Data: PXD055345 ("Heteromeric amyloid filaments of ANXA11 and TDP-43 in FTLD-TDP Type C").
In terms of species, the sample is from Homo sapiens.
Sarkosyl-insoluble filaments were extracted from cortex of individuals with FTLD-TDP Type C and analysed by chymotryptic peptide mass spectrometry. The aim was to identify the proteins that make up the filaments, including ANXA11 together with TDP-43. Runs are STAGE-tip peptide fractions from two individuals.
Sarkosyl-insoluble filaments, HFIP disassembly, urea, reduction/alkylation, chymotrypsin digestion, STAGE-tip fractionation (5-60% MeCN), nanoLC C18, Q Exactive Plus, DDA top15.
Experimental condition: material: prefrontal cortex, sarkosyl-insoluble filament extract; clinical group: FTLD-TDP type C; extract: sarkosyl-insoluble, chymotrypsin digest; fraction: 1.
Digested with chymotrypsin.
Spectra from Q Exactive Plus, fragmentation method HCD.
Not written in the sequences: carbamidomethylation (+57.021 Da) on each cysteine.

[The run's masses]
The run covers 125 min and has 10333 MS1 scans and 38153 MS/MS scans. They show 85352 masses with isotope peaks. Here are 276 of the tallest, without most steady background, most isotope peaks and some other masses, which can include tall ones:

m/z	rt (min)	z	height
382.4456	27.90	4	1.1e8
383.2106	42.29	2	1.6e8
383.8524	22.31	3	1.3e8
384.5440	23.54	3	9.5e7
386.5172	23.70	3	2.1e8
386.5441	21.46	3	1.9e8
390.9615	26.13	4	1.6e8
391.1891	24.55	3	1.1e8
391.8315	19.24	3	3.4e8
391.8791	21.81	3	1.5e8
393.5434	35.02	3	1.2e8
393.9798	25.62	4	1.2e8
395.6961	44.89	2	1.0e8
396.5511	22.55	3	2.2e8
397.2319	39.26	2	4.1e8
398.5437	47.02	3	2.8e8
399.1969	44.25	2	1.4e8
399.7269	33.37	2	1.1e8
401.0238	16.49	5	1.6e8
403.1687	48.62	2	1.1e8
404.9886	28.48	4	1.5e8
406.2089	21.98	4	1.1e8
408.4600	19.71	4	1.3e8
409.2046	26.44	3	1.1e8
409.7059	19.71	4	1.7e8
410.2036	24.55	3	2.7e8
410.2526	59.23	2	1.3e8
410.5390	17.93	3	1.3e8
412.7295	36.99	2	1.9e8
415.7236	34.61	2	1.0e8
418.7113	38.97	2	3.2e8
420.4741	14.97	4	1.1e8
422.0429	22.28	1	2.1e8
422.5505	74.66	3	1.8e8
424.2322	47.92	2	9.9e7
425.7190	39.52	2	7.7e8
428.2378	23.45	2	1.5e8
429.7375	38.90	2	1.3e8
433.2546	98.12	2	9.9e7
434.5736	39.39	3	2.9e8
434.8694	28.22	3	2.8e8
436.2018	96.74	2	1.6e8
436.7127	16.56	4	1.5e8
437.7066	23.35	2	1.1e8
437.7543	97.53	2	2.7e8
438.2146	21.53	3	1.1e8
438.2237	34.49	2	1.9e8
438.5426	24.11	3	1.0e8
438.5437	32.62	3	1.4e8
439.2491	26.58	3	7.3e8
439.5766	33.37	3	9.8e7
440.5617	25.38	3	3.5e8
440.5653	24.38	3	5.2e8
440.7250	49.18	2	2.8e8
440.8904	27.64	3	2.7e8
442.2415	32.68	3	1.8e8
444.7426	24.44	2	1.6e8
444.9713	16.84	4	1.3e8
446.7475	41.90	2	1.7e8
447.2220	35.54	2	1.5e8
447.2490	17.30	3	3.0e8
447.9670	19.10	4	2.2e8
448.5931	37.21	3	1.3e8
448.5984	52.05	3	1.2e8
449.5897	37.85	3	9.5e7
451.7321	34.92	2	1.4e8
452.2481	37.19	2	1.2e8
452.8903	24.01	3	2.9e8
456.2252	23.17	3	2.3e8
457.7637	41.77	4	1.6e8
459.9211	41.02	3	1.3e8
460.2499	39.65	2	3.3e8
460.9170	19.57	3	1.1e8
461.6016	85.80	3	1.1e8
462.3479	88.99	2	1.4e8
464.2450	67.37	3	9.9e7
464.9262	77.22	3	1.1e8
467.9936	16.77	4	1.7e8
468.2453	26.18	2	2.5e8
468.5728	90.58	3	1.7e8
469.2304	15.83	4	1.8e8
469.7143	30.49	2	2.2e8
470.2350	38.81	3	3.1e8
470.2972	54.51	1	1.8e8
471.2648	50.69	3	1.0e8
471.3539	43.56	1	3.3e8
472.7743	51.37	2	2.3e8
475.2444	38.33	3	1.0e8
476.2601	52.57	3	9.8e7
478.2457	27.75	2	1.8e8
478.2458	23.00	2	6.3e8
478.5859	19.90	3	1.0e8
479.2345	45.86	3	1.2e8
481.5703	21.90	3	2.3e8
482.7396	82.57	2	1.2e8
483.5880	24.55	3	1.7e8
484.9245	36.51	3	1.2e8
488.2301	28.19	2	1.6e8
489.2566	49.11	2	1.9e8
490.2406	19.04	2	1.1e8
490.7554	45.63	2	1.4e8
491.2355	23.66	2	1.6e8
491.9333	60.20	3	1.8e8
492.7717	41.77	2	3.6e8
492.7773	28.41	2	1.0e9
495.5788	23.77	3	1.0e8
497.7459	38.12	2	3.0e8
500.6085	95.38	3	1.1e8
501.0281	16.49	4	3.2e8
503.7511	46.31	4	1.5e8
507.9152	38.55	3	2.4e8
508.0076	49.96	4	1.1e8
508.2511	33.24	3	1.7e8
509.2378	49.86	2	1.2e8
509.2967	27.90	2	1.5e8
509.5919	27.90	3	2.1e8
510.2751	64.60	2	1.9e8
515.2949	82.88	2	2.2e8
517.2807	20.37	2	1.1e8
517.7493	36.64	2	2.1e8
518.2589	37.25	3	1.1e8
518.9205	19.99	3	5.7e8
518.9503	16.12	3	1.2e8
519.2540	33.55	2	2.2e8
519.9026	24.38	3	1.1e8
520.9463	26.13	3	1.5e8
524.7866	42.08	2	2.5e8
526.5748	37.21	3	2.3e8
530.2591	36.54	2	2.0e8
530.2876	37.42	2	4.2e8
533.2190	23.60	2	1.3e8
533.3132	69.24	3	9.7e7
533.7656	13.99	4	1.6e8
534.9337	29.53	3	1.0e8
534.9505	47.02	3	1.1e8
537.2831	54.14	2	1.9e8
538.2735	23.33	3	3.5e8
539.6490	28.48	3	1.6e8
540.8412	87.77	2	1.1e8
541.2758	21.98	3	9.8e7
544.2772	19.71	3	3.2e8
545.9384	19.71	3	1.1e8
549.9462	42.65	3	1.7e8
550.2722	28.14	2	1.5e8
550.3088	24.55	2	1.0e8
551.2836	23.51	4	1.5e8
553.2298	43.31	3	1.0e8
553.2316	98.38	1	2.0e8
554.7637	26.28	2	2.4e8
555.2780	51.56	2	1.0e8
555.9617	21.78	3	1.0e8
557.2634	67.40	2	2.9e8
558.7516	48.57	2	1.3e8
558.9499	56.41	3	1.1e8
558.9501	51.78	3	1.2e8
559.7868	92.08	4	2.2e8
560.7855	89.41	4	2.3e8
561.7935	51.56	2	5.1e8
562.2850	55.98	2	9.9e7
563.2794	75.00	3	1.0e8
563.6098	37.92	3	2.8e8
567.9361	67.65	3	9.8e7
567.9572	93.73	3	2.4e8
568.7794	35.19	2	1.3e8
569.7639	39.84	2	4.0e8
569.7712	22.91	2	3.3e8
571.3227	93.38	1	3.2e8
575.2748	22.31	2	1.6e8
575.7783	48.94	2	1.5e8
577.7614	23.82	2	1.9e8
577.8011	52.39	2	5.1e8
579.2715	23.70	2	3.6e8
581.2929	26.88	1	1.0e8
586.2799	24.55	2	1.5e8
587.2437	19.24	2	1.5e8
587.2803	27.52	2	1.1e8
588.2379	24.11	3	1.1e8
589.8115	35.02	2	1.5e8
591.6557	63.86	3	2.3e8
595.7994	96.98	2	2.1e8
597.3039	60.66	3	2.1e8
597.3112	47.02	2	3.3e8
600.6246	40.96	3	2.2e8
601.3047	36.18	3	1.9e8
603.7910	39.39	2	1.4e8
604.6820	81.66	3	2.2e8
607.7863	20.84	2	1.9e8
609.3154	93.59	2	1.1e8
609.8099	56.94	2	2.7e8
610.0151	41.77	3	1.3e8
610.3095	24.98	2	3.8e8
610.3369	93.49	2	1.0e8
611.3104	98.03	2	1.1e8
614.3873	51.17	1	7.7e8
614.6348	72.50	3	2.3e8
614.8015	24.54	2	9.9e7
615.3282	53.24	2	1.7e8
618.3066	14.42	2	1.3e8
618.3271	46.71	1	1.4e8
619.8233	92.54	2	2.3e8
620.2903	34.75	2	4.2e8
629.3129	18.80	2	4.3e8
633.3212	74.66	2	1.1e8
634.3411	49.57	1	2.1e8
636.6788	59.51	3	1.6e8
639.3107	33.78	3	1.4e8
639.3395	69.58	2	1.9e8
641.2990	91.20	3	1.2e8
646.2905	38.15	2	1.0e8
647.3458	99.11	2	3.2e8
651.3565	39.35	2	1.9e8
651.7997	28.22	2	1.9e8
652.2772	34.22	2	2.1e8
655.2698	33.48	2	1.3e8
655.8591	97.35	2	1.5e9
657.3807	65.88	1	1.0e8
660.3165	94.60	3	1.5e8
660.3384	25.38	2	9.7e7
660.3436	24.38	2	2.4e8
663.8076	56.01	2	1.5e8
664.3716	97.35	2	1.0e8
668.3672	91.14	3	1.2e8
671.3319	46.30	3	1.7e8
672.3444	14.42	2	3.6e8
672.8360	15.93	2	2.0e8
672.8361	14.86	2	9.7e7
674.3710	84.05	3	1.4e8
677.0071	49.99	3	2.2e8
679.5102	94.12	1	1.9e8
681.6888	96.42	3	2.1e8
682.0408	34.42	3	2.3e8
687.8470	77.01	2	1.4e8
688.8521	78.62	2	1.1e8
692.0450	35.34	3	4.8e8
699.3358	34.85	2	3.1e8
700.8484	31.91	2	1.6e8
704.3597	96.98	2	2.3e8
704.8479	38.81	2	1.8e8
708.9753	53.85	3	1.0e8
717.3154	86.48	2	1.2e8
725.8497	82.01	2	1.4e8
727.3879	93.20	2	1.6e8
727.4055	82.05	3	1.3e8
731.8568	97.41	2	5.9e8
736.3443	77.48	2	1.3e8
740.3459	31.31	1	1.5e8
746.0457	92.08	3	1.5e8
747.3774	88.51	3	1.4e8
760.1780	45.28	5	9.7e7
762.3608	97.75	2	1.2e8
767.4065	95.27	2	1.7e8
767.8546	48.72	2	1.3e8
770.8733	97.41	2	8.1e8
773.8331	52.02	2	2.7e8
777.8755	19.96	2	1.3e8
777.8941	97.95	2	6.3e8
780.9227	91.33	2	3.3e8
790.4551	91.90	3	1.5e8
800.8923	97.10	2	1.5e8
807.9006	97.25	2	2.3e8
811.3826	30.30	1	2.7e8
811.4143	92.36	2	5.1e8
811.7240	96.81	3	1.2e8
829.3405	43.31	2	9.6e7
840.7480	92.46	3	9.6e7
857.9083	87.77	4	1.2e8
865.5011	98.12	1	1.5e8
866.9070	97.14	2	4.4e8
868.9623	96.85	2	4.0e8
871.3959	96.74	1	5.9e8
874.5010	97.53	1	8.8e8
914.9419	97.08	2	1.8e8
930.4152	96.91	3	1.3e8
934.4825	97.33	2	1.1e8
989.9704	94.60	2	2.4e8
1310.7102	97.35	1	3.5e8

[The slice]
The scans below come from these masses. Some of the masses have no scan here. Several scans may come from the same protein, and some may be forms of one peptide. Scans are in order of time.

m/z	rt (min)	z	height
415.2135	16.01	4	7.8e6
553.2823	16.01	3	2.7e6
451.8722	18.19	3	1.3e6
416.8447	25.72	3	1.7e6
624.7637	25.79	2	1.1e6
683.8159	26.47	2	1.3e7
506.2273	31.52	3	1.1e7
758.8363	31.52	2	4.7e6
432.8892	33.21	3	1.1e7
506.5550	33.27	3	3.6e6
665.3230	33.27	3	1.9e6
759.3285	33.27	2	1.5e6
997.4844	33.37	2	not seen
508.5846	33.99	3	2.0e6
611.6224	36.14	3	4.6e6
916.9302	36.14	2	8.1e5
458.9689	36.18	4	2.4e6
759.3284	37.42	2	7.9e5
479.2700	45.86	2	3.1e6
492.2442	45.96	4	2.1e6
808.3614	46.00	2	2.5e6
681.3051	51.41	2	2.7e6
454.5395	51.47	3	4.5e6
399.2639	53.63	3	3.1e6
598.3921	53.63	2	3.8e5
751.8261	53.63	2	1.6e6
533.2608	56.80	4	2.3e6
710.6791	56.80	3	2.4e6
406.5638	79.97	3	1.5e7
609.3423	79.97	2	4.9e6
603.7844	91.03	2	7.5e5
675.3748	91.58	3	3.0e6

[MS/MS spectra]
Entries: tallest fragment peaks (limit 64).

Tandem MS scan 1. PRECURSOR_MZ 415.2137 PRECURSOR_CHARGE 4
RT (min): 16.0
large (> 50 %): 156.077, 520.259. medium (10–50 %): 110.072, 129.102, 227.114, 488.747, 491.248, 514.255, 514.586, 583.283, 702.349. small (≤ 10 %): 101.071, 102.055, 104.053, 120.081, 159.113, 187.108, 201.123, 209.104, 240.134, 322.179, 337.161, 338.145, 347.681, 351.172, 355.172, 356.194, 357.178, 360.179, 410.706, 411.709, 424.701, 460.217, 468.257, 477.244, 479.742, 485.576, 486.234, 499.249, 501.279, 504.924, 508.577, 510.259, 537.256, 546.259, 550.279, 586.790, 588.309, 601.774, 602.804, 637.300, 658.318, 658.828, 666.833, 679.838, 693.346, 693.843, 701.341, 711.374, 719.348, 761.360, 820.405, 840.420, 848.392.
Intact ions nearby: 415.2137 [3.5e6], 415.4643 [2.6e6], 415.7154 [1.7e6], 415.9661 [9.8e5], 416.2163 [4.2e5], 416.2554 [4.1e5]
Ions assigned: immonium Q = 101.071, immonium E = 102.055, immonium M = 104.053, immonium H = 110.072, y1 = 156.077, a2 = 159.113, b2 = 187.108, y2-H2O = 209.104, y2 = 227.114, y3-H2O = 337.161, y3-NH3 = 338.145, y6-NH3++ = 347.681, y3 = 355.172, y6++ = 356.194, internal-DIQ = 357.178, precursor-H2O++++ = 410.706, y7-H2O++ = 411.709, internal-SSRE = 460.217, y4 = 468.257, y8++ = 486.234, y12+++ = 491.248, internal-SREK = 501.279, y13+++ = 520.259, y9++ = 550.279, y5 = 583.283, b10-H2O++ = 586.790, y6 = 711.374, y7 = 840.420
Peptide call: VSSREKMEKDIQAH [confident, 99%]
From: Disks large homolog 4 (DLG4, P78352)

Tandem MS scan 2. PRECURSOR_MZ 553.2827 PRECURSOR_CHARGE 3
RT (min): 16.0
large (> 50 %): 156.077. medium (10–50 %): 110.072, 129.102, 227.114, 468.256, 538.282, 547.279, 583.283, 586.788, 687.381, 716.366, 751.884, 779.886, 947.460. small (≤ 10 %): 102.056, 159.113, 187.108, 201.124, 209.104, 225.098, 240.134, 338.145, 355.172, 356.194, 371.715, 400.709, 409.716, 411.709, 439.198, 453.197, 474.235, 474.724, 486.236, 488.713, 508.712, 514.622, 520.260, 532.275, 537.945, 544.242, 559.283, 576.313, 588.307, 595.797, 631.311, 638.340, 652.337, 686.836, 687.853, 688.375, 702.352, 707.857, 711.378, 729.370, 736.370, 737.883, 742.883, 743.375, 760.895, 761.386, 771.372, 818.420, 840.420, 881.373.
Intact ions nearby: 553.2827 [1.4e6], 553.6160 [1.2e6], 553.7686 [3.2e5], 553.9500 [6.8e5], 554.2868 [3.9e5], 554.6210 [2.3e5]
The same neutral mass as scan 1, at another charge and at about the same time. Recurring here: that scan's y3, y4, y5, y6, y6++, y7, y8++ and y13+++.
Ions assigned: immonium E = 102.056, immonium H = 110.072, y1 = 156.077, a2 = 159.113, b2 = 187.108, y2-H2O = 209.104, y2 = 227.114, y3-NH3 = 338.145, y3 = 355.172, y6++ = 356.194, b7-H2O++ = 400.709, b7++ = 409.716, y7-H2O++ = 411.709, y4 = 468.256, b8++ = 474.235, y8++ = 486.236, y13+++ = 520.260, b9++ = 538.282, precursor-H2O+++ = 547.279, b5 = 559.283, y5 = 583.283, b10-H2O++ = 586.788, b10++ = 595.797, b11++ = 652.337, b6 = 687.381, b12-NH3++ = 707.857, y6 = 711.378, b12++ = 716.366, y12++ = 736.370, b13-H2O++ = 742.883, b13-NH3++ = 743.375, b13++ = 751.884, y13-NH3++ = 771.372, y13++ = 779.886, b7 = 818.420, y7 = 840.420, b8 = 947.460
Peptide call: VSSREKMEKDIQAH [confident, 99%]
From: Disks large homolog 4 (DLG4, P78352)

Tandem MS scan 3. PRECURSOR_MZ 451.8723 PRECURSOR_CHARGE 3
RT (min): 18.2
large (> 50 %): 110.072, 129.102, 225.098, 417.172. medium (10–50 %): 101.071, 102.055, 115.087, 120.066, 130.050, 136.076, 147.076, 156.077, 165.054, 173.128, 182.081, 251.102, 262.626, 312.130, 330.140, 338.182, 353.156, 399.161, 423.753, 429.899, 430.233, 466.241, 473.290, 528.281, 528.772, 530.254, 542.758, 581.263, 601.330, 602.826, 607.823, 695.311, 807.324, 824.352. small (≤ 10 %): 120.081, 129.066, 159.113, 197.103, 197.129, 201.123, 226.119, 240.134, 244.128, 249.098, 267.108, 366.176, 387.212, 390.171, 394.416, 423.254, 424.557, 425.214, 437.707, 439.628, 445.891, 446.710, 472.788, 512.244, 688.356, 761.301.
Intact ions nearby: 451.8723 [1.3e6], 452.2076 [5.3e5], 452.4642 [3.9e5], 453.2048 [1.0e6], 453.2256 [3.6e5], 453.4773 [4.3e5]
Ions assigned: immonium Q = 101.071, immonium E = 102.055, immonium H = 110.072, y3-H2O = 312.130, y3 = 330.140, internal-ISH = 338.182, b3 = 353.156, internal-HLD = 366.176, y4-H2O = 399.161, y4 = 417.172, internal-ISHS = 425.214, b4 = 466.241, y5-H2O = 512.244, y5 = 530.254, b5 = 581.263, b6 = 695.311, b7-NH3 = 807.324, b7 = 824.352
Peptide call: SQHLDNEISHSS [confident, 98%]
From: Disks large homolog 4 (DLG4, P78352)

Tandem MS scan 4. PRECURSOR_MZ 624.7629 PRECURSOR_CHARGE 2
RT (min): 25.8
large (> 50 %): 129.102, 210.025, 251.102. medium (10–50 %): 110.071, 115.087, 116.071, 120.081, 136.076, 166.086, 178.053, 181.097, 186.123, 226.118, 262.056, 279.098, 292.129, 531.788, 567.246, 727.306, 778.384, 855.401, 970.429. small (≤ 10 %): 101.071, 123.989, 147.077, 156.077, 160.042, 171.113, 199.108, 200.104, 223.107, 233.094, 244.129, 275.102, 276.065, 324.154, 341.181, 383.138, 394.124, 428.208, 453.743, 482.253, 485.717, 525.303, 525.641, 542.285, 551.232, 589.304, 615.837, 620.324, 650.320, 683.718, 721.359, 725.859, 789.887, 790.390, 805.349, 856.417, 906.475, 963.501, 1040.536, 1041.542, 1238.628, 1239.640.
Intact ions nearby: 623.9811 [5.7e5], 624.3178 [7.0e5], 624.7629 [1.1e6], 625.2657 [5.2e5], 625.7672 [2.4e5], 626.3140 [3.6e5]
Ions assigned: immonium F = 120.081, immonium Y = 136.076, y1 = 166.086, y2 = 223.107, a2 = 251.102, b2 = 279.098, y3 = 383.138, b3 = 394.124, y7++ = 428.208, y8++ = 485.717, y9++ = 567.246, y6 = 727.306, y7 = 855.401, y8 = 970.429
Peptide call: DYDKTKDCGF [confident, 99%]
From: Disks large homolog 4 (DLG4, P78352)

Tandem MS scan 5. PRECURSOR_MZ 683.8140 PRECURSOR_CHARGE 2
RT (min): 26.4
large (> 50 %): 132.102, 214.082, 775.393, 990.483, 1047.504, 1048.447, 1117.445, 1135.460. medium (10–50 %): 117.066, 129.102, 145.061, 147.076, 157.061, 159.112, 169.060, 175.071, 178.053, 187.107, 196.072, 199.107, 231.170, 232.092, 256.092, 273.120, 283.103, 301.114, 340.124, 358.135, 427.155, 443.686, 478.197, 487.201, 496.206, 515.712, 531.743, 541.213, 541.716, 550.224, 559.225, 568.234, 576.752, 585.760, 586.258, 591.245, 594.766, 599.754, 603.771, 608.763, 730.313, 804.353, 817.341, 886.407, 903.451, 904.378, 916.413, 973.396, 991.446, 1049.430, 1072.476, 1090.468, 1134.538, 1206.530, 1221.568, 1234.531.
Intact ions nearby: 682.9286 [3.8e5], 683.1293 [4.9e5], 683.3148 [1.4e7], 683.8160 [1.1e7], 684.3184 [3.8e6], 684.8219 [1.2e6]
Ions assigned: a2 = 117.066, y1 = 132.102, b2 = 145.061, internal-SS-CO = 147.076, internal-SS-H2O = 157.061, internal-SV-CO = 159.112, internal-SS = 175.071, internal-SV = 187.107, b3-H2O = 214.082, y2 = 231.170, b3 = 232.092, internal-GSQ = 273.120, b4-H2O = 301.114, b5-H2O = 358.135, b11-H2O++ = 515.712, b12-H2O++ = 559.225, b12++ = 568.234, b13-H2O++ = 608.763, y7 = 775.393, b9 = 804.353, y8 = 903.451, y9 = 990.483, y10 = 1047.504, b12-H2O = 1117.445, y11 = 1134.538, b12 = 1135.460, a13 = 1206.530, y12 = 1221.568, b13 = 1234.531
Peptide call: GSSSGSQGREDSVL as its M+1 isotope [confident, 99%]
From: Disks large homolog 4 (DLG4, P78352)

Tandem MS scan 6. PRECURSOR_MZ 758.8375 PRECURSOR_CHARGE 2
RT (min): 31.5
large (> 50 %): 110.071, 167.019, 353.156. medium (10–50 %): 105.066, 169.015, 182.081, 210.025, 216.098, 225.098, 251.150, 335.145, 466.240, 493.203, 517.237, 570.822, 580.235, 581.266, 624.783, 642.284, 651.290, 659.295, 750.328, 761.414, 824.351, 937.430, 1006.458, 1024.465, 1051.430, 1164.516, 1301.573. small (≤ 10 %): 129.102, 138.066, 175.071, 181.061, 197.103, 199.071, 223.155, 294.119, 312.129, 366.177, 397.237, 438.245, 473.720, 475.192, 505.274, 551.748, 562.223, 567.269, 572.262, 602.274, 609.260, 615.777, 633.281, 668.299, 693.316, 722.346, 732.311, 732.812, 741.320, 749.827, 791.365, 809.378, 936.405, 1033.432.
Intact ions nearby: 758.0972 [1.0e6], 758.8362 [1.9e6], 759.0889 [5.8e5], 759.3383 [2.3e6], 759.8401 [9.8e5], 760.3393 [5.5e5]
Compared with scan 3, this peptide measures about 163.07 Da heavier. The peaks in common include that scan's b3, b4, b5 and b7. Shifted by that mass: that scan's y3 to 493.203 (y4 here), y4 to 580.235 (y5 here), y5 to 693.316 (y6 here).
Ions assigned: immonium H = 110.071, internal-SS = 175.071, y1 = 182.081, internal-SH-CO = 197.103, b2-NH3 = 199.071, b2 = 216.098, internal-HL-CO = 223.155, internal-SH = 225.098, internal-HL = 251.150, internal-SHS-H2O = 294.119, internal-SHS = 312.129, b3-H2O = 335.145, b3 = 353.156, internal-HLD = 366.177, a4 = 438.245, b4 = 466.240, y4-H2O = 475.192, y4 = 493.203, y5-H2O = 562.223, b10-H2O++ = 572.262, y5 = 580.235, b5 = 581.266, b11-H2O++ = 615.777, b11++ = 624.783, y11-H2O++ = 642.284, y11++ = 651.290, b12-H2O++ = 659.295, b12++ = 668.299, y6 = 693.316, precursor-H2O++ = 749.827, precursor-NH3++ = 750.328, b7 = 824.351, y8 = 936.405, b8 = 937.430, b9-H2O = 1006.458, b9 = 1024.465, y9 = 1051.430, y10 = 1164.516, y11 = 1301.573
Peptide call: SQHLDNEISHSSY [confident, 99%]
From: Disks large homolog 4 (DLG4, P78352)

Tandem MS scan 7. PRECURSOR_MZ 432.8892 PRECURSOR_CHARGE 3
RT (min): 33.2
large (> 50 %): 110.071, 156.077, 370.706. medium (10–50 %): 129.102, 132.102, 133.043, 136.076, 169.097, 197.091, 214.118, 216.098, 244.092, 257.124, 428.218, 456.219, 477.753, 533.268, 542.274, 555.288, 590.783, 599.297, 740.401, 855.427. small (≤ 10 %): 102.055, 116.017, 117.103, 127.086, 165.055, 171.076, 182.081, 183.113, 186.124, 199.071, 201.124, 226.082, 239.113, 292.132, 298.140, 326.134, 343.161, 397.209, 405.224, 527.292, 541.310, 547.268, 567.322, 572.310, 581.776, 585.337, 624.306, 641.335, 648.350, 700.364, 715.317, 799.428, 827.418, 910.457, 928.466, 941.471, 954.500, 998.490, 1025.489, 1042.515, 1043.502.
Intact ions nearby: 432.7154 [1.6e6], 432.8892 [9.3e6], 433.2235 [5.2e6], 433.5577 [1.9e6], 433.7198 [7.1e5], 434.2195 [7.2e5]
Ions assigned: immonium E = 102.055, immonium H = 110.071, y1 = 156.077, internal-VT-H2O = 183.113, a2 = 186.124, b2-NH3 = 197.091, internal-VT = 201.124, b2 = 214.118, internal-NE-CO = 216.098, internal-NE-H2O = 226.082, y2-H2O = 239.113, internal-NE = 244.092, y2 = 257.124, b3-NH3 = 326.134, b3 = 343.161, y6++ = 370.706, y7++ = 428.218, y8++ = 477.753, y9-H2O++ = 533.268, y9++ = 542.274, y10-NH3++ = 590.783, y10++ = 599.297, y5-NH3 = 624.306, y5 = 641.335, y6 = 740.401, y7 = 855.427, b8 = 941.471, y8 = 954.500
Peptide call: VNEVDVREVTH [confident, 99%]
From: Disks large homolog 4 (DLG4, P78352)

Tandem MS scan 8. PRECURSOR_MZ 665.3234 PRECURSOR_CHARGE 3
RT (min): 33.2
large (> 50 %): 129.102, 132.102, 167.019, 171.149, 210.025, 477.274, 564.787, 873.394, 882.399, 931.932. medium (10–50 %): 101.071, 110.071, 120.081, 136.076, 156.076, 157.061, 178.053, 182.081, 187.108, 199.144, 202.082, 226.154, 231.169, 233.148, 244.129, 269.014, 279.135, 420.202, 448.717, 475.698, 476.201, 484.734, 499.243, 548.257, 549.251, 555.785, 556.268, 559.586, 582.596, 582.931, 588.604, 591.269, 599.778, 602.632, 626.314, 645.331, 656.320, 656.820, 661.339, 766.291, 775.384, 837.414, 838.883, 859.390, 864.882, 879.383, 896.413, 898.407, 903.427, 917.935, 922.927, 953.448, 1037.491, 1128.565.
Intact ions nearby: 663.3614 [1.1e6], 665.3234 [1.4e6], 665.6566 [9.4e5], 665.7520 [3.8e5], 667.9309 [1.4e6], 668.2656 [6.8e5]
Ions assigned: immonium Q = 101.071, y1 = 132.102, y2 = 231.169, b16++ = 838.883, b17-H2O++ = 873.394, b17++ = 882.399, b18-H2O++ = 922.927, b18++ = 931.932
Peptide call: KAKDWGSSSGSQGREDSVL [tentative, 60%]
From: Disks large homolog 4 (DLG4, P78352), if the peptide is right

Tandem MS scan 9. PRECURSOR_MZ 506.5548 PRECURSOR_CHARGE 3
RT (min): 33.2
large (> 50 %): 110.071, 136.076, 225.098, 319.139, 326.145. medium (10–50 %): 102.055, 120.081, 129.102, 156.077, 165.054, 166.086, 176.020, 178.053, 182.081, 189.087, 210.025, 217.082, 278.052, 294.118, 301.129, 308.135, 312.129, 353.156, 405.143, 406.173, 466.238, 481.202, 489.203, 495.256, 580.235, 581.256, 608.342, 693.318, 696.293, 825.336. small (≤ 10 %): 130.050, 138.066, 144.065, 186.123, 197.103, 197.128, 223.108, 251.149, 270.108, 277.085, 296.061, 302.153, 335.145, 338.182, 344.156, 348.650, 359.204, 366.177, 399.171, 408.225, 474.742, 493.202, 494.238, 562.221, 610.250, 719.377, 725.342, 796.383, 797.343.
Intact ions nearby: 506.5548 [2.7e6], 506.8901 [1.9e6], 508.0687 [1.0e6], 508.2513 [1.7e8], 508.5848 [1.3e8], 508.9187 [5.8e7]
Relative to scan 6, the neutral mass is about 0.98 Da heavier. The peaks in common include that scan's b3, b4, y1, y4, y5 and y6. Moved by the same mass: scan 6's b7 to 825.336.
Ions assigned: immonium E = 102.055, immonium H = 110.071, immonium Y = 136.076, y1 = 182.081, internal-SHS-H2O = 294.118, internal-SHS = 312.129, b3-H2O = 335.145, internal-ISH = 338.182, b6++ = 348.650, b3 = 353.156, internal-HLD = 366.177, b4 = 466.238, internal-HLDN[Deamidated] = 481.202, y4 = 493.202, internal-QHLD = 494.238, y5-H2O = 562.221, y5 = 580.235, y6 = 693.318, b6 = 696.293, a7 = 797.343, b7 = 825.336
Peptide call: SQHLDN[Deamidated]EISHSSY [confident, 98%]
From: Disks large homolog 4 (DLG4, P78352)

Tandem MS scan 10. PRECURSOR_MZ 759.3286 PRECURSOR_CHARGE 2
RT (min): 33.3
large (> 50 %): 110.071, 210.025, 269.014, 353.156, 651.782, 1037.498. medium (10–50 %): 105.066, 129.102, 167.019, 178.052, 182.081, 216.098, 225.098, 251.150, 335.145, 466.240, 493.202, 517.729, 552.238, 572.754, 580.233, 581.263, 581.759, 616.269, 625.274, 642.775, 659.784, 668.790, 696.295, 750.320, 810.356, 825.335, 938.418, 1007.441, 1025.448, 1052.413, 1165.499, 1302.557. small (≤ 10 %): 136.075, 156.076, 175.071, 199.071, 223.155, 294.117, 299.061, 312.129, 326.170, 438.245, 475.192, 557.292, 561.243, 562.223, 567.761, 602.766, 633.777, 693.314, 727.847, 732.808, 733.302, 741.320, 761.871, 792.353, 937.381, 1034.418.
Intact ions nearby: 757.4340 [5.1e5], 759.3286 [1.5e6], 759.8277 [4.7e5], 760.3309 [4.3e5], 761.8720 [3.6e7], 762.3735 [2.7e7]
Same neutral mass as scan 9, at another charge and at about the same time. Shared peaks include that scan's b3, b4, b6, b7, y1, y4, y5 and y6.
Ions assigned: immonium H = 110.071, immonium Y = 136.075, internal-SS = 175.071, y1 = 182.081, b2-NH3 = 199.071, b2 = 216.098, internal-HL-CO = 223.155, internal-SH = 225.098, internal-HL = 251.150, internal-SHS-H2O = 294.117, internal-SHS = 312.129, b3-H2O = 335.145, b3 = 353.156, a4 = 438.245, b4 = 466.240, y4-H2O = 475.192, y4 = 493.202, y5-H2O = 562.223, b10-H2O++ = 572.754, y5 = 580.233, b5 = 581.263, b10++ = 581.759, b11-H2O++ = 616.269, b11++ = 625.274, y11-H2O++ = 642.775, y11++ = 651.782, b12-H2O++ = 659.784, b12++ = 668.790, y6 = 693.314, b6 = 696.295, precursor-H2O++ = 750.320, b7 = 825.335, y8 = 937.381, b8 = 938.418, b9-H2O = 1007.441, b9 = 1025.448, y9 = 1052.413, y10 = 1165.499, y11 = 1302.557
Peptide call: SQHLDN[Deamidated]EISHSSY [confident, 99%]
From: Disks large homolog 4 (DLG4, P78352)

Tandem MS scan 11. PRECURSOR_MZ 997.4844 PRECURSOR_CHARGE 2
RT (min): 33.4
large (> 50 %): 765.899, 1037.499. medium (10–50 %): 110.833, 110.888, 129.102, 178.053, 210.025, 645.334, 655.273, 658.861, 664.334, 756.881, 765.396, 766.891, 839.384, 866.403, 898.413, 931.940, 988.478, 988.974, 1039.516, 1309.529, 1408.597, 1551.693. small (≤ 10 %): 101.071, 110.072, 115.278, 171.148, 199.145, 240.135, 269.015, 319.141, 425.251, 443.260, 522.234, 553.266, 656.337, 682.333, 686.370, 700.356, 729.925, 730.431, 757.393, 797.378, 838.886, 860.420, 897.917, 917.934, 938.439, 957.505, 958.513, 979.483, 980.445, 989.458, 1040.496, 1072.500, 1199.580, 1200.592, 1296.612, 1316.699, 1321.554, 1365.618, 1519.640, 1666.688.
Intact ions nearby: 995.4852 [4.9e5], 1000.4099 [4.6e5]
Ions assigned: immonium Q = 101.071, b4-H2O = 425.251, b4 = 443.260, b6 = 686.370, y6-H2O = 700.356, y7-H2O = 757.393, b16++ = 838.886, b16++ isotope = 839.384, b8 = 860.420, y17++ = 897.917, y17++ isotope = 898.413, b18++ = 931.940, precursor-H2O++ = 988.478, precursor-NH3++ = 988.974, y14 = 1365.618, y15 = 1551.693
Peptide call: KAKDWGSSSGSQGREDSVL [fairly confident, 90%]
From: Disks large homolog 4 (DLG4, P78352)

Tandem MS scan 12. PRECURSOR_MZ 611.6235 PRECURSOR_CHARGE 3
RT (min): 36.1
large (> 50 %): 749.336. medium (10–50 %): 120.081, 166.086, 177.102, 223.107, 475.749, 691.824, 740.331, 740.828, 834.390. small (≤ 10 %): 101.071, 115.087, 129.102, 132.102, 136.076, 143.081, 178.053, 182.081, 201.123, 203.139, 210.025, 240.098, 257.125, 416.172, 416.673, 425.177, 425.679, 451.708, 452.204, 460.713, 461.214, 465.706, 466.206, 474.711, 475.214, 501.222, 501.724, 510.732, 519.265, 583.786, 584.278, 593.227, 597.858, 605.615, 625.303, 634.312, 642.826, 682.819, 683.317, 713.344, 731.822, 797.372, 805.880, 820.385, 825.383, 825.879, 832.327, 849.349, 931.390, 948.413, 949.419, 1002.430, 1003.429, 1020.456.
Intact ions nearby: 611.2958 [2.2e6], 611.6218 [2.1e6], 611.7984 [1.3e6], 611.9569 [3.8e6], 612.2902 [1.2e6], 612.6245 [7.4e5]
Ions assigned: a1 = 101.071, immonium F = 120.081, y1 = 166.086, y2 = 223.107, b8++ = 475.749, b9++ = 519.265, b10++ = 583.786, precursor-H2O+++ = 605.615, b11-H2O++ = 625.303, b11++ = 634.312, b12-H2O++ = 682.819, b12-NH3++ = 683.317, b12++ = 691.824, b13-H2O++ = 740.331, b13-NH3++ = 740.828, b13++ = 749.336, b14-NH3++ = 797.372, b14++ = 805.880, b15-H2O++ = 825.383, b15-NH3++ = 825.879, b15++ = 834.390
Peptide call: QARRVHSDSETDDIGF [confident, 99%]
From: Disks large homolog 4 (DLG4, P78352)

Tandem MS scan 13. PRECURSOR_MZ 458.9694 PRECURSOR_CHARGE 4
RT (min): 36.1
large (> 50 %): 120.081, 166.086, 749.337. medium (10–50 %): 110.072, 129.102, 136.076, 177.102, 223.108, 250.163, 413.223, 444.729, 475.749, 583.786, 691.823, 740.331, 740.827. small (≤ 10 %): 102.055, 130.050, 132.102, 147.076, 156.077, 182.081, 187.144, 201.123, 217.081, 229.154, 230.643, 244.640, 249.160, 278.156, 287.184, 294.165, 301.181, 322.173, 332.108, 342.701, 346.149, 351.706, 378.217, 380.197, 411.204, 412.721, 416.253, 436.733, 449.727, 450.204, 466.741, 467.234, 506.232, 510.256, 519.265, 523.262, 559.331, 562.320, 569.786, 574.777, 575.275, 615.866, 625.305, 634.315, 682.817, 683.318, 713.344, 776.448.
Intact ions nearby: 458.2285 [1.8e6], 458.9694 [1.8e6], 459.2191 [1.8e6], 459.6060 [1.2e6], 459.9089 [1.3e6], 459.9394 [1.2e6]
The same neutral mass as scan 12, at another charge and at about the same time. The peaks in common include that scan's b8++, b9++, b10++, b11++, b12++, b13++, y1 and y2.
Ions assigned: immonium E = 102.055, immonium H = 110.072, immonium F = 120.081, y1 = 166.086, internal-SE = 217.081, y2 = 223.108, internal-DSE = 332.108, b8-H2O++ = 466.741, b8-NH3++ = 467.234, b8++ = 475.749, b9-H2O++ = 510.256, b9++ = 519.265, b10-H2O++ = 574.777, b10-NH3++ = 575.275, b10++ = 583.786, b11-H2O++ = 625.305, b11++ = 634.315, b12-H2O++ = 682.817, b12-H2O++ isotope = 683.318, b12++ = 691.823, b13-H2O++ = 740.331, b13-NH3++ = 740.827, b13++ = 749.337
Peptide call: QARRVHSDSETDDIGF [confident, 99%]
From: Disks large homolog 4 (DLG4, P78352)

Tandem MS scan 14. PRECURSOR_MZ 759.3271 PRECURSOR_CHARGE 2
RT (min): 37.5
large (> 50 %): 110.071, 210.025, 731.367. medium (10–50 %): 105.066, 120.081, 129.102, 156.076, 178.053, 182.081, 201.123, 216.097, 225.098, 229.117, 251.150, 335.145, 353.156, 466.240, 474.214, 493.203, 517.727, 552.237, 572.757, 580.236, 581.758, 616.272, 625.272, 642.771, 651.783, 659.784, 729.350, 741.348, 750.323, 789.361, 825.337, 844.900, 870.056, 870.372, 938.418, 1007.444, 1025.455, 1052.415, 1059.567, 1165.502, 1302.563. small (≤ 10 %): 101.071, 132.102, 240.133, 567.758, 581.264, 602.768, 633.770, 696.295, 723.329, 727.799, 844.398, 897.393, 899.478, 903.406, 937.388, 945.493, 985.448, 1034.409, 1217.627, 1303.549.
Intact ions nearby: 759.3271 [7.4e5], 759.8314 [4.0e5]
The same neutral mass as scan 9, in a different charge state, but 4 min later. The peaks in common include scan 9's b3, b4, b6, b7, y1, y4 and y5.
Ions assigned: immonium Q = 101.071, immonium H = 110.071, y1 = 182.081, internal-IS = 201.123, b2 = 216.097, internal-SH = 225.098, internal-LD = 229.117, internal-HL = 251.150, b3-H2O = 335.145, b3 = 353.156, b4 = 466.240, y4 = 493.203, b10-H2O++ = 572.757, y5 = 580.236, b5 = 581.264, b10++ = 581.758, b11-H2O++ = 616.272, b11++ = 625.272, y11-H2O++ = 642.771, y11++ = 651.783, b12-H2O++ = 659.784, b6 = 696.295, precursor-H2O++ = 750.323, b7 = 825.337, y8 = 937.388, b8 = 938.418, b9-H2O = 1007.444, b9 = 1025.455, y9-H2O = 1034.409, y9 = 1052.415, y10 = 1165.502, y11 = 1302.563
Peptide call: SQHLDN[Deamidated]EISHSSY [confident, 99%]
From: Disks large homolog 4 (DLG4, P78352)

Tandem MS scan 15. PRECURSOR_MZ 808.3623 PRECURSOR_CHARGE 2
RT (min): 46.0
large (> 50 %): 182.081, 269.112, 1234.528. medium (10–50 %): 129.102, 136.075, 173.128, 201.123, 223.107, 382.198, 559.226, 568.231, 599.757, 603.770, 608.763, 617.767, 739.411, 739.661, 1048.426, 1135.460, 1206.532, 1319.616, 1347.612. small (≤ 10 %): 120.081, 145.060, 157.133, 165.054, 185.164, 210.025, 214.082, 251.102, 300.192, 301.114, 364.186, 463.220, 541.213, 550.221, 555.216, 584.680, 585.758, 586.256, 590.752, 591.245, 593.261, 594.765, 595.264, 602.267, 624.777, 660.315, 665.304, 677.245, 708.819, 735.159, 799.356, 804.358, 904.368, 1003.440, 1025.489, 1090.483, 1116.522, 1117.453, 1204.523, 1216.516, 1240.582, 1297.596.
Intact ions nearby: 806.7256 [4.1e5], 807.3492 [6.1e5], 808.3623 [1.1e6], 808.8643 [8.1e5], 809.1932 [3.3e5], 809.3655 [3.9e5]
Ions assigned: immonium Y = 136.075, b2 = 145.060, internal-LS-CO = 173.128, y1 = 182.081, internal-LS = 201.123, b3-H2O = 214.082, y2-H2O = 251.102, y2 = 269.112, internal-SVL = 300.192, b4-H2O = 301.114, y3-H2O = 364.186, y3 = 382.198, b12-H2O++ = 559.226, b12++ = 568.231, b13-H2O++ = 608.763, b13++ = 617.767, b15-H2O++ = 708.819, precursor-H2O++ = 799.356, b9 = 804.358, y9 = 1025.489, b11 = 1048.426, b12-H2O = 1117.453, b12 = 1135.460, a13 = 1206.532, b13-H2O = 1216.516, b13 = 1234.528, y11 = 1240.582, y12 = 1297.596, a14 = 1319.616, b14 = 1347.612
Peptide call: GSSSGSQGREDSVLSY [confident, 99%]
From: Disks large homolog 4 (DLG4, P78352)

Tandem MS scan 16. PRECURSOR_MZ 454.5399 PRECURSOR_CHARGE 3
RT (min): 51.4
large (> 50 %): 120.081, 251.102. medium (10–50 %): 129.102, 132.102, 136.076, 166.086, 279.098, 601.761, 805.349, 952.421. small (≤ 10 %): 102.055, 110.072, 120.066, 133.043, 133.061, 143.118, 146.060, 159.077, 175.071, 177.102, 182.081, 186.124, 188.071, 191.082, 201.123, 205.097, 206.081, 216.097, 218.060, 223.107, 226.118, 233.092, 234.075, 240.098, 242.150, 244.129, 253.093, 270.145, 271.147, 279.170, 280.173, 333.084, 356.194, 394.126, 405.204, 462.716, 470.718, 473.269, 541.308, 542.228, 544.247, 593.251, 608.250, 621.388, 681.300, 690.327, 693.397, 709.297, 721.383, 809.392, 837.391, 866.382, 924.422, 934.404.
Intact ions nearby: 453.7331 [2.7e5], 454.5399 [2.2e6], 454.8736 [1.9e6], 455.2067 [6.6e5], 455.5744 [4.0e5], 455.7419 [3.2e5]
Compared with scan 4, the neutral mass is about 113.09 Da heavier. The peaks in common include that scan's b2 and b3. Moved by the same mass: scan 4's y1 to 279.170 (y2 here).
Ions assigned: immonium F = 120.081, y1 = 132.102, immonium C(cam) = 133.043, immonium Y = 136.076, internal-GF-CO = 177.102, internal-GF = 205.097, internal-CG = 218.060, internal-DK = 244.129, a2 = 251.102, b2 = 279.098, y2 = 279.170, internal-DCG = 333.084, b3 = 394.126, internal-DKTK = 473.269, b9++ = 542.228, b7 = 866.382
Peptide call: DYDKTKDCGFL [fairly confident, 95%]
From: Disks large homolog 4 (DLG4, P78352)

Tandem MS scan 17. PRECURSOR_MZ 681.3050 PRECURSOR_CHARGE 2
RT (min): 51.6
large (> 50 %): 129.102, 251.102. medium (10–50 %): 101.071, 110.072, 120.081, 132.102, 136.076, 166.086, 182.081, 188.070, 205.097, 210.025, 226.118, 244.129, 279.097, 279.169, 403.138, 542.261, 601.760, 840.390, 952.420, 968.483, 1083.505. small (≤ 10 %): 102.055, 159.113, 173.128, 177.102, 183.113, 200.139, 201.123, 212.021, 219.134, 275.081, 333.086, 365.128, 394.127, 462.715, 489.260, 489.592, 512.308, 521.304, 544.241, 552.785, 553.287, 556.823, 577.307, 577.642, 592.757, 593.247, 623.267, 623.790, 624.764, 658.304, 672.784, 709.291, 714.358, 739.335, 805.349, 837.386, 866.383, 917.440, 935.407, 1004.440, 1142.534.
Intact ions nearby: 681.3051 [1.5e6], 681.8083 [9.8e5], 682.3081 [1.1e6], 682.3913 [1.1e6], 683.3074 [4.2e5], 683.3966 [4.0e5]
The same neutral mass as scan 16, in a different charge state and at about the same time. Shared peaks include scan 16's b2, b3, b7, y1 and y2.
Ions assigned: immonium F = 120.081, y1 = 132.102, immonium Y = 136.076, a2 = 251.102, b2 = 279.097, y2 = 279.169, internal-DCG = 333.086, internal-CGF = 365.128, b3 = 394.127, y9++ = 542.261, b5 = 623.267, y10++ = 623.790, precursor-NH3++ = 672.784, y6 = 739.335, y7 = 840.390, b7 = 866.383, y8 = 968.483, y9 = 1083.505
Peptide call: DYDKTKDCGFL [confident, 99%]
From: Disks large homolog 4 (DLG4, P78352)

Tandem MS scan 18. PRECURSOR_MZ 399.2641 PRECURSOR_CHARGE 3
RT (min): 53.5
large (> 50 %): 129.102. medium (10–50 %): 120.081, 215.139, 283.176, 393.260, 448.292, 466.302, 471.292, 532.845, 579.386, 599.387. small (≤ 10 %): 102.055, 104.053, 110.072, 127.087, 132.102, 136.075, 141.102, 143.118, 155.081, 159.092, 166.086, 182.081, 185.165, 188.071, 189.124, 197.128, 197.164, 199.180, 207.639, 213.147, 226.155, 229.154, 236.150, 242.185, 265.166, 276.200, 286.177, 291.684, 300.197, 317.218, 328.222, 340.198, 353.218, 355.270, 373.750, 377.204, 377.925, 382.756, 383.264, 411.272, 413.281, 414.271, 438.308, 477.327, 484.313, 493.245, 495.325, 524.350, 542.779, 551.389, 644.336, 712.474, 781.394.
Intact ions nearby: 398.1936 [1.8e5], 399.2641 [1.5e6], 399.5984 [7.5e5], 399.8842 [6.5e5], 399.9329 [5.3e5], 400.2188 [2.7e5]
Ions assigned: a1 = 102.055, internal-GP-CO = 127.087, y1 = 132.102, internal-GP = 155.081, y2 = 189.124, y4++ = 207.639, a2 = 215.139, internal-PK = 226.155, y5++ = 236.150, internal-IK = 242.185, internal-KGP = 283.176, y6-NH3++ = 291.684, y6++ = 300.197, y3 = 317.218, internal-GPKG = 340.198, b3-H2O = 353.218, internal-IKL = 355.270, b7-H2O++ = 382.756, precursor-H2O+++ = 393.260, internal-KGPK = 411.272, y8++ = 413.281, y4 = 414.271, b4-H2O = 466.302, y5 = 471.292, y9++ = 477.327, b4 = 484.313, b9-H2O++ = 495.325, b10++ = 532.845, b5-H2O = 579.386, y6 = 599.387, y7 = 712.474
Peptide call: EIKLIKGPKGL [confident, 99%]
From: Disks large homolog 4 (DLG4, P78352) (or a close relative)

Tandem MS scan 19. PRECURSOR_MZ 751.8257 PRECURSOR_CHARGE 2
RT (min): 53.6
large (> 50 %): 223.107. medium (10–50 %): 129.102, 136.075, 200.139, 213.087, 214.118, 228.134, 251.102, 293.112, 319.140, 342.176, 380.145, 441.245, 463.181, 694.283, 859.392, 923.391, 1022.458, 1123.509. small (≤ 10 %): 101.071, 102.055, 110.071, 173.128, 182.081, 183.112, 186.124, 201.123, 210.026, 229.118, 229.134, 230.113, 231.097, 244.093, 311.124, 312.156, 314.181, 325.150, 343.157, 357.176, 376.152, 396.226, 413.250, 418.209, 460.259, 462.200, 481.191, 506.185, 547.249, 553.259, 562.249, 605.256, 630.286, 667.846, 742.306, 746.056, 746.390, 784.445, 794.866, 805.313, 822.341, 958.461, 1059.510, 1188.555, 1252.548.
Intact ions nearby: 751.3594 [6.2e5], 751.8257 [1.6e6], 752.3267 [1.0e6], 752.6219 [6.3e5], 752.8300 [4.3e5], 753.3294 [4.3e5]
Ions assigned: immonium Q = 101.071, immonium E = 102.055, immonium H = 110.071, immonium Y = 136.075, internal-TV-CO = 173.128, y1 = 182.081, internal-TV-H2O = 183.112, internal-TV = 201.123, internal-ET-H2O = 213.087, a2 = 223.107, internal-EV = 229.118, internal-TQ = 230.113, internal-ET = 231.097, b2 = 251.102, internal-YE = 293.112, y2 = 319.140, internal-M[Oxidation]EV = 376.152, b3 = 380.145, y3 = 418.209, y7++ = 462.200, b4-H2O = 463.181, b4 = 481.191, y4 = 547.249, y9-H2O++ = 553.259, y9++ = 562.249, y5-CH4SO = 630.286, y5 = 694.283, y6-NH3 = 805.313, y6 = 822.341, y7-CH4SO = 859.392, y7 = 923.391, y8-CH4SO = 958.461, y8 = 1022.458, y9-CH4SO = 1059.510, y9 = 1123.509, y10-CH4SO = 1188.555, y10 = 1252.548
Peptide call: SYETVTQM[Oxidation]EVHY [confident, 99%]
From: Disks large homolog 4 (DLG4, P78352)

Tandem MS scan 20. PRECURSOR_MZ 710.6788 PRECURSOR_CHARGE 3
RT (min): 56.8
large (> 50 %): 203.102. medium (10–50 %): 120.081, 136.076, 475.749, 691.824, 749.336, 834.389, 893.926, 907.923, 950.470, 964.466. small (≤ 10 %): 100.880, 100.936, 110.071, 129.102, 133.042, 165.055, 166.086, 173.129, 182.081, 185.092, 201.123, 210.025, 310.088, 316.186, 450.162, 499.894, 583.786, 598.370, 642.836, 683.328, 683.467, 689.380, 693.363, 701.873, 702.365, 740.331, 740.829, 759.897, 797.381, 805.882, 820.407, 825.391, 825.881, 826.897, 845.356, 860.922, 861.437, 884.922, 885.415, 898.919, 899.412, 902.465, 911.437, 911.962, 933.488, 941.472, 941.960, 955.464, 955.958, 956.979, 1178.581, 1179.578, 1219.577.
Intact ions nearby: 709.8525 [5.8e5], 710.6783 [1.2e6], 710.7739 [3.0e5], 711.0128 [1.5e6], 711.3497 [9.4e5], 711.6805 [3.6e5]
Relative to scan 12, the neutral mass is about 297.17 Da heavier. Recurring here: that scan's b8++, b10++, b12++, b13++, b14++ and b15++.
Ions assigned: immonium H = 110.071, immonium F = 120.081, y2-H2O = 185.092, y2 = 203.102, y3 = 316.186, b8++ = 475.749, b10++ = 583.786, b12++ = 691.824, b13-H2O++ = 740.331, b13-NH3++ = 740.829, b13++ = 749.336, b14++ = 805.882, b15-H2O++ = 825.391, b15-NH3++ = 825.881, b15++ = 834.389, b16-H2O++ = 898.919, b16-NH3++ = 899.412, b16++ = 907.923, b17-H2O++ = 955.464, b17-NH3++ = 955.958, y9 = 964.466
Peptide call: QARRVHSDSETDDIGFIPS [fairly confident, 90%]
From: Disks large homolog 4 (DLG4, P78352)

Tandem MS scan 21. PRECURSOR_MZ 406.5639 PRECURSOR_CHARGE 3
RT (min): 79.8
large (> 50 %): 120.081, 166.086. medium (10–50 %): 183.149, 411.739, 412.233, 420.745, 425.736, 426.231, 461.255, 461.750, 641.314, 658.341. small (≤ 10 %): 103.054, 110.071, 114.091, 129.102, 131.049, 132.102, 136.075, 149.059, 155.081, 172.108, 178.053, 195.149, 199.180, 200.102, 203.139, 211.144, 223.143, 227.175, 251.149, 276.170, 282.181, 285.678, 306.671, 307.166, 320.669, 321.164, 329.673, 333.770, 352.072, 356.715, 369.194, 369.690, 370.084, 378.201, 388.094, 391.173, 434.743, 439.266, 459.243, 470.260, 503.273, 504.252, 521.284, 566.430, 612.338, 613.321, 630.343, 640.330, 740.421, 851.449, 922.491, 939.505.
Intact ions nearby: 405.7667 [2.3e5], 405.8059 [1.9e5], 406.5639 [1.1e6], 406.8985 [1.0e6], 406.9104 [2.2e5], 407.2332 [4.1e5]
Ions assigned: immonium H = 110.071, immonium F = 120.081, y1 = 166.086, a2 = 172.108, internal-PI-CO = 183.149, b2 = 200.102, internal-PI = 211.144, internal-HL = 251.149, internal-PIA = 282.181, b6-H2O++ = 320.669, b6-NH3++ = 321.164, b6++ = 329.673, b7-H2O++ = 369.194, b7-NH3++ = 369.690, b7++ = 378.201, b4-NH3 = 391.173, b8-H2O++ = 425.736, b8-NH3++ = 426.231, b8++ = 434.743, internal-AHLH = 459.243, b9-H2O++ = 461.255, b9-NH3++ = 461.750, b9++ = 470.260, b5-H2O = 503.273, b5-NH3 = 504.252, b5 = 521.284, a6 = 630.343, b6-H2O = 640.330, b6-NH3 = 641.314, b6 = 658.341, b8-NH3 = 851.449, b9-NH3 = 922.491, b9 = 939.505
Peptide call: QAAHLHPIAIF [confident, 99%]
From: Disks large homolog 4 (DLG4, P78352)

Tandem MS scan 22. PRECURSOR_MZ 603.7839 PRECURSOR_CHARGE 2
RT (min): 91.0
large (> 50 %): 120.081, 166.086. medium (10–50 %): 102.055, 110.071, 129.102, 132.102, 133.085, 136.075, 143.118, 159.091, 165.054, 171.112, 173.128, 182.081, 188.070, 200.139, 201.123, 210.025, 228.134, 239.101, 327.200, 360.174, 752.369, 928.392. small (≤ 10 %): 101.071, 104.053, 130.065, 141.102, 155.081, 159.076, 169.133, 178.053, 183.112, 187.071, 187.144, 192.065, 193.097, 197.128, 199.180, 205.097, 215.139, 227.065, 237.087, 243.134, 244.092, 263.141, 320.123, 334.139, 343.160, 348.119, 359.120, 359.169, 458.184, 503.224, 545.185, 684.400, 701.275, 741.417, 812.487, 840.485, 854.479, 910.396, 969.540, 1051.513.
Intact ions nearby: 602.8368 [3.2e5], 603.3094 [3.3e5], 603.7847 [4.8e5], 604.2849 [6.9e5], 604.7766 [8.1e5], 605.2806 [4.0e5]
Ions assigned: immonium E = 102.055, immonium F = 120.081, y1 = 166.086, a2 = 200.139, b2 = 228.134, internal-GGE = 244.092, b3 = 327.200, internal-VGGE = 343.160, internal-GGED = 359.120, b10-H2O = 910.396, b10 = 928.392
Peptide call: NIVGGEDGEGIF [leaning, 65%]
From: Disks large homolog 4 (DLG4, P78352) (or a close relative), if the peptide is right

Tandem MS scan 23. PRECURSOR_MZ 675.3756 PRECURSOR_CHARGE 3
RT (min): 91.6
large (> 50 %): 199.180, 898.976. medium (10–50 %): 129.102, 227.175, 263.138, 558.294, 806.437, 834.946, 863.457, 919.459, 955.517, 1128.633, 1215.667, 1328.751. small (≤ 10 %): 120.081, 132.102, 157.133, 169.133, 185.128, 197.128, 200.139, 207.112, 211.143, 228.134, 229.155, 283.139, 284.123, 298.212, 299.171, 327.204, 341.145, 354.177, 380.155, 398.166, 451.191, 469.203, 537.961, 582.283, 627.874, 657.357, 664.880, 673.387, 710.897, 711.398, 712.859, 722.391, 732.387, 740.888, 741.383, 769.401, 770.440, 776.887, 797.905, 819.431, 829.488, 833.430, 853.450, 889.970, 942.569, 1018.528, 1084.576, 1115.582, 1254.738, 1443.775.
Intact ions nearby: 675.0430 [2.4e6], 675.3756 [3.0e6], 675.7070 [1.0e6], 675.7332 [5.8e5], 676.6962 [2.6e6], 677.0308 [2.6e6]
Ions assigned: y1 = 132.102, internal-LA-CO = 157.133, internal-LA = 185.128, a2 = 199.180, b2 = 227.175, internal-AGGP = 283.139, internal-PAD = 284.123, b3 = 298.212, internal-LAGG = 299.171, internal-GPAD = 341.145, y12++ = 664.880, y6 = 673.387, y13++ = 722.391, y15++ = 806.437, y7 = 829.488, y16++ = 834.946, y17++ = 863.457, b18++ = 889.970, y18++ = 898.976, y8 = 942.569, y19++ = 955.517, y10 = 1128.633, y11 = 1215.667, y12 = 1328.751, y13 = 1443.775
Peptide call: ILAGGPADLSGELRKGDQIL as its M+1 isotope [confident, 99%]
From: Disks large homolog 4 (DLG4, P78352)

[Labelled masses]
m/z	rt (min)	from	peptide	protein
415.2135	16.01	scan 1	VSSREKMEKDIQAH	DLG4
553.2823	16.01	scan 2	VSSREKMEKDIQAH	DLG4
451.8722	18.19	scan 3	SQHLDNEISHSS	DLG4
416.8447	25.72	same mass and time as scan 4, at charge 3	DYDKTKDCGF	DLG4
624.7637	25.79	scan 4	DYDKTKDCGF	DLG4
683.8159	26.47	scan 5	GSSSGSQGREDSVL as its M+1 isotope	DLG4
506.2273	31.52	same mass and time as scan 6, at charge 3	SQHLDNEISHSSY	DLG4
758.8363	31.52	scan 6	SQHLDNEISHSSY	DLG4
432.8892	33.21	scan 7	VNEVDVREVTH	DLG4
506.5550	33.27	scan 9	SQHLDN[Deamidated]EISHSSY	DLG4
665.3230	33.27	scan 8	KAKDWGSSSGSQGREDSVL (uncertain)	DLG4, if the peptide is right
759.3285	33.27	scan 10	SQHLDN[Deamidated]EISHSSY	DLG4
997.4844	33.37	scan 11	KAKDWGSSSGSQGREDSVL	DLG4
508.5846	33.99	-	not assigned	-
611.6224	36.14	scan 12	QARRVHSDSETDDIGF	DLG4
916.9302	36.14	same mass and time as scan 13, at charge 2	QARRVHSDSETDDIGF	DLG4
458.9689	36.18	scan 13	QARRVHSDSETDDIGF	DLG4
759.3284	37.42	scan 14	SQHLDN[Deamidated]EISHSSY	DLG4
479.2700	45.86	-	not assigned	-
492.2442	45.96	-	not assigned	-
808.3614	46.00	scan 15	GSSSGSQGREDSVLSY	DLG4
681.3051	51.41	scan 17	DYDKTKDCGFL	DLG4
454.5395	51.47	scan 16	DYDKTKDCGFL	DLG4
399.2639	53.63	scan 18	EIKLIKGPKGL	DLG4 (or a close relative)
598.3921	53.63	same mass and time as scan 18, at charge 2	EIKLIKGPKGL	DLG4 (or a close relative)
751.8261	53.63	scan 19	SYETVTQM[Oxidation]EVHY	DLG4
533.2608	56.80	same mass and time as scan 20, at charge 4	QARRVHSDSETDDIGFIPS	DLG4
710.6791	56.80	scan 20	QARRVHSDSETDDIGFIPS	DLG4
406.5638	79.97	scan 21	QAAHLHPIAIF	DLG4
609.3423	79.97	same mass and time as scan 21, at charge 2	QAAHLHPIAIF	DLG4
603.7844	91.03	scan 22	NIVGGEDGEGIF (uncertain)	DLG4 (or a close relative), if the peptide is right
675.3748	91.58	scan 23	ILAGGPADLSGELRKGDQIL as its M+1 isotope	DLG4

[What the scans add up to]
- Scans 1, 2, 3, 4, 5, 6, 7, 9, 10, 11, 12, 13, 14, 15, 16, 17, 18, 19, 20, 21 and 23: 15 peptides of Disks large homolog 4 (DLG4, P78352). These scans cover residues 120-130, 160-170, 265-277, 341-360, 438-448, 472-490, 503-533, 583-596 and 639-649 of its 724 residues. 1 of the peptides could also come from a close relative. Scans 8 and 22 may belong here too.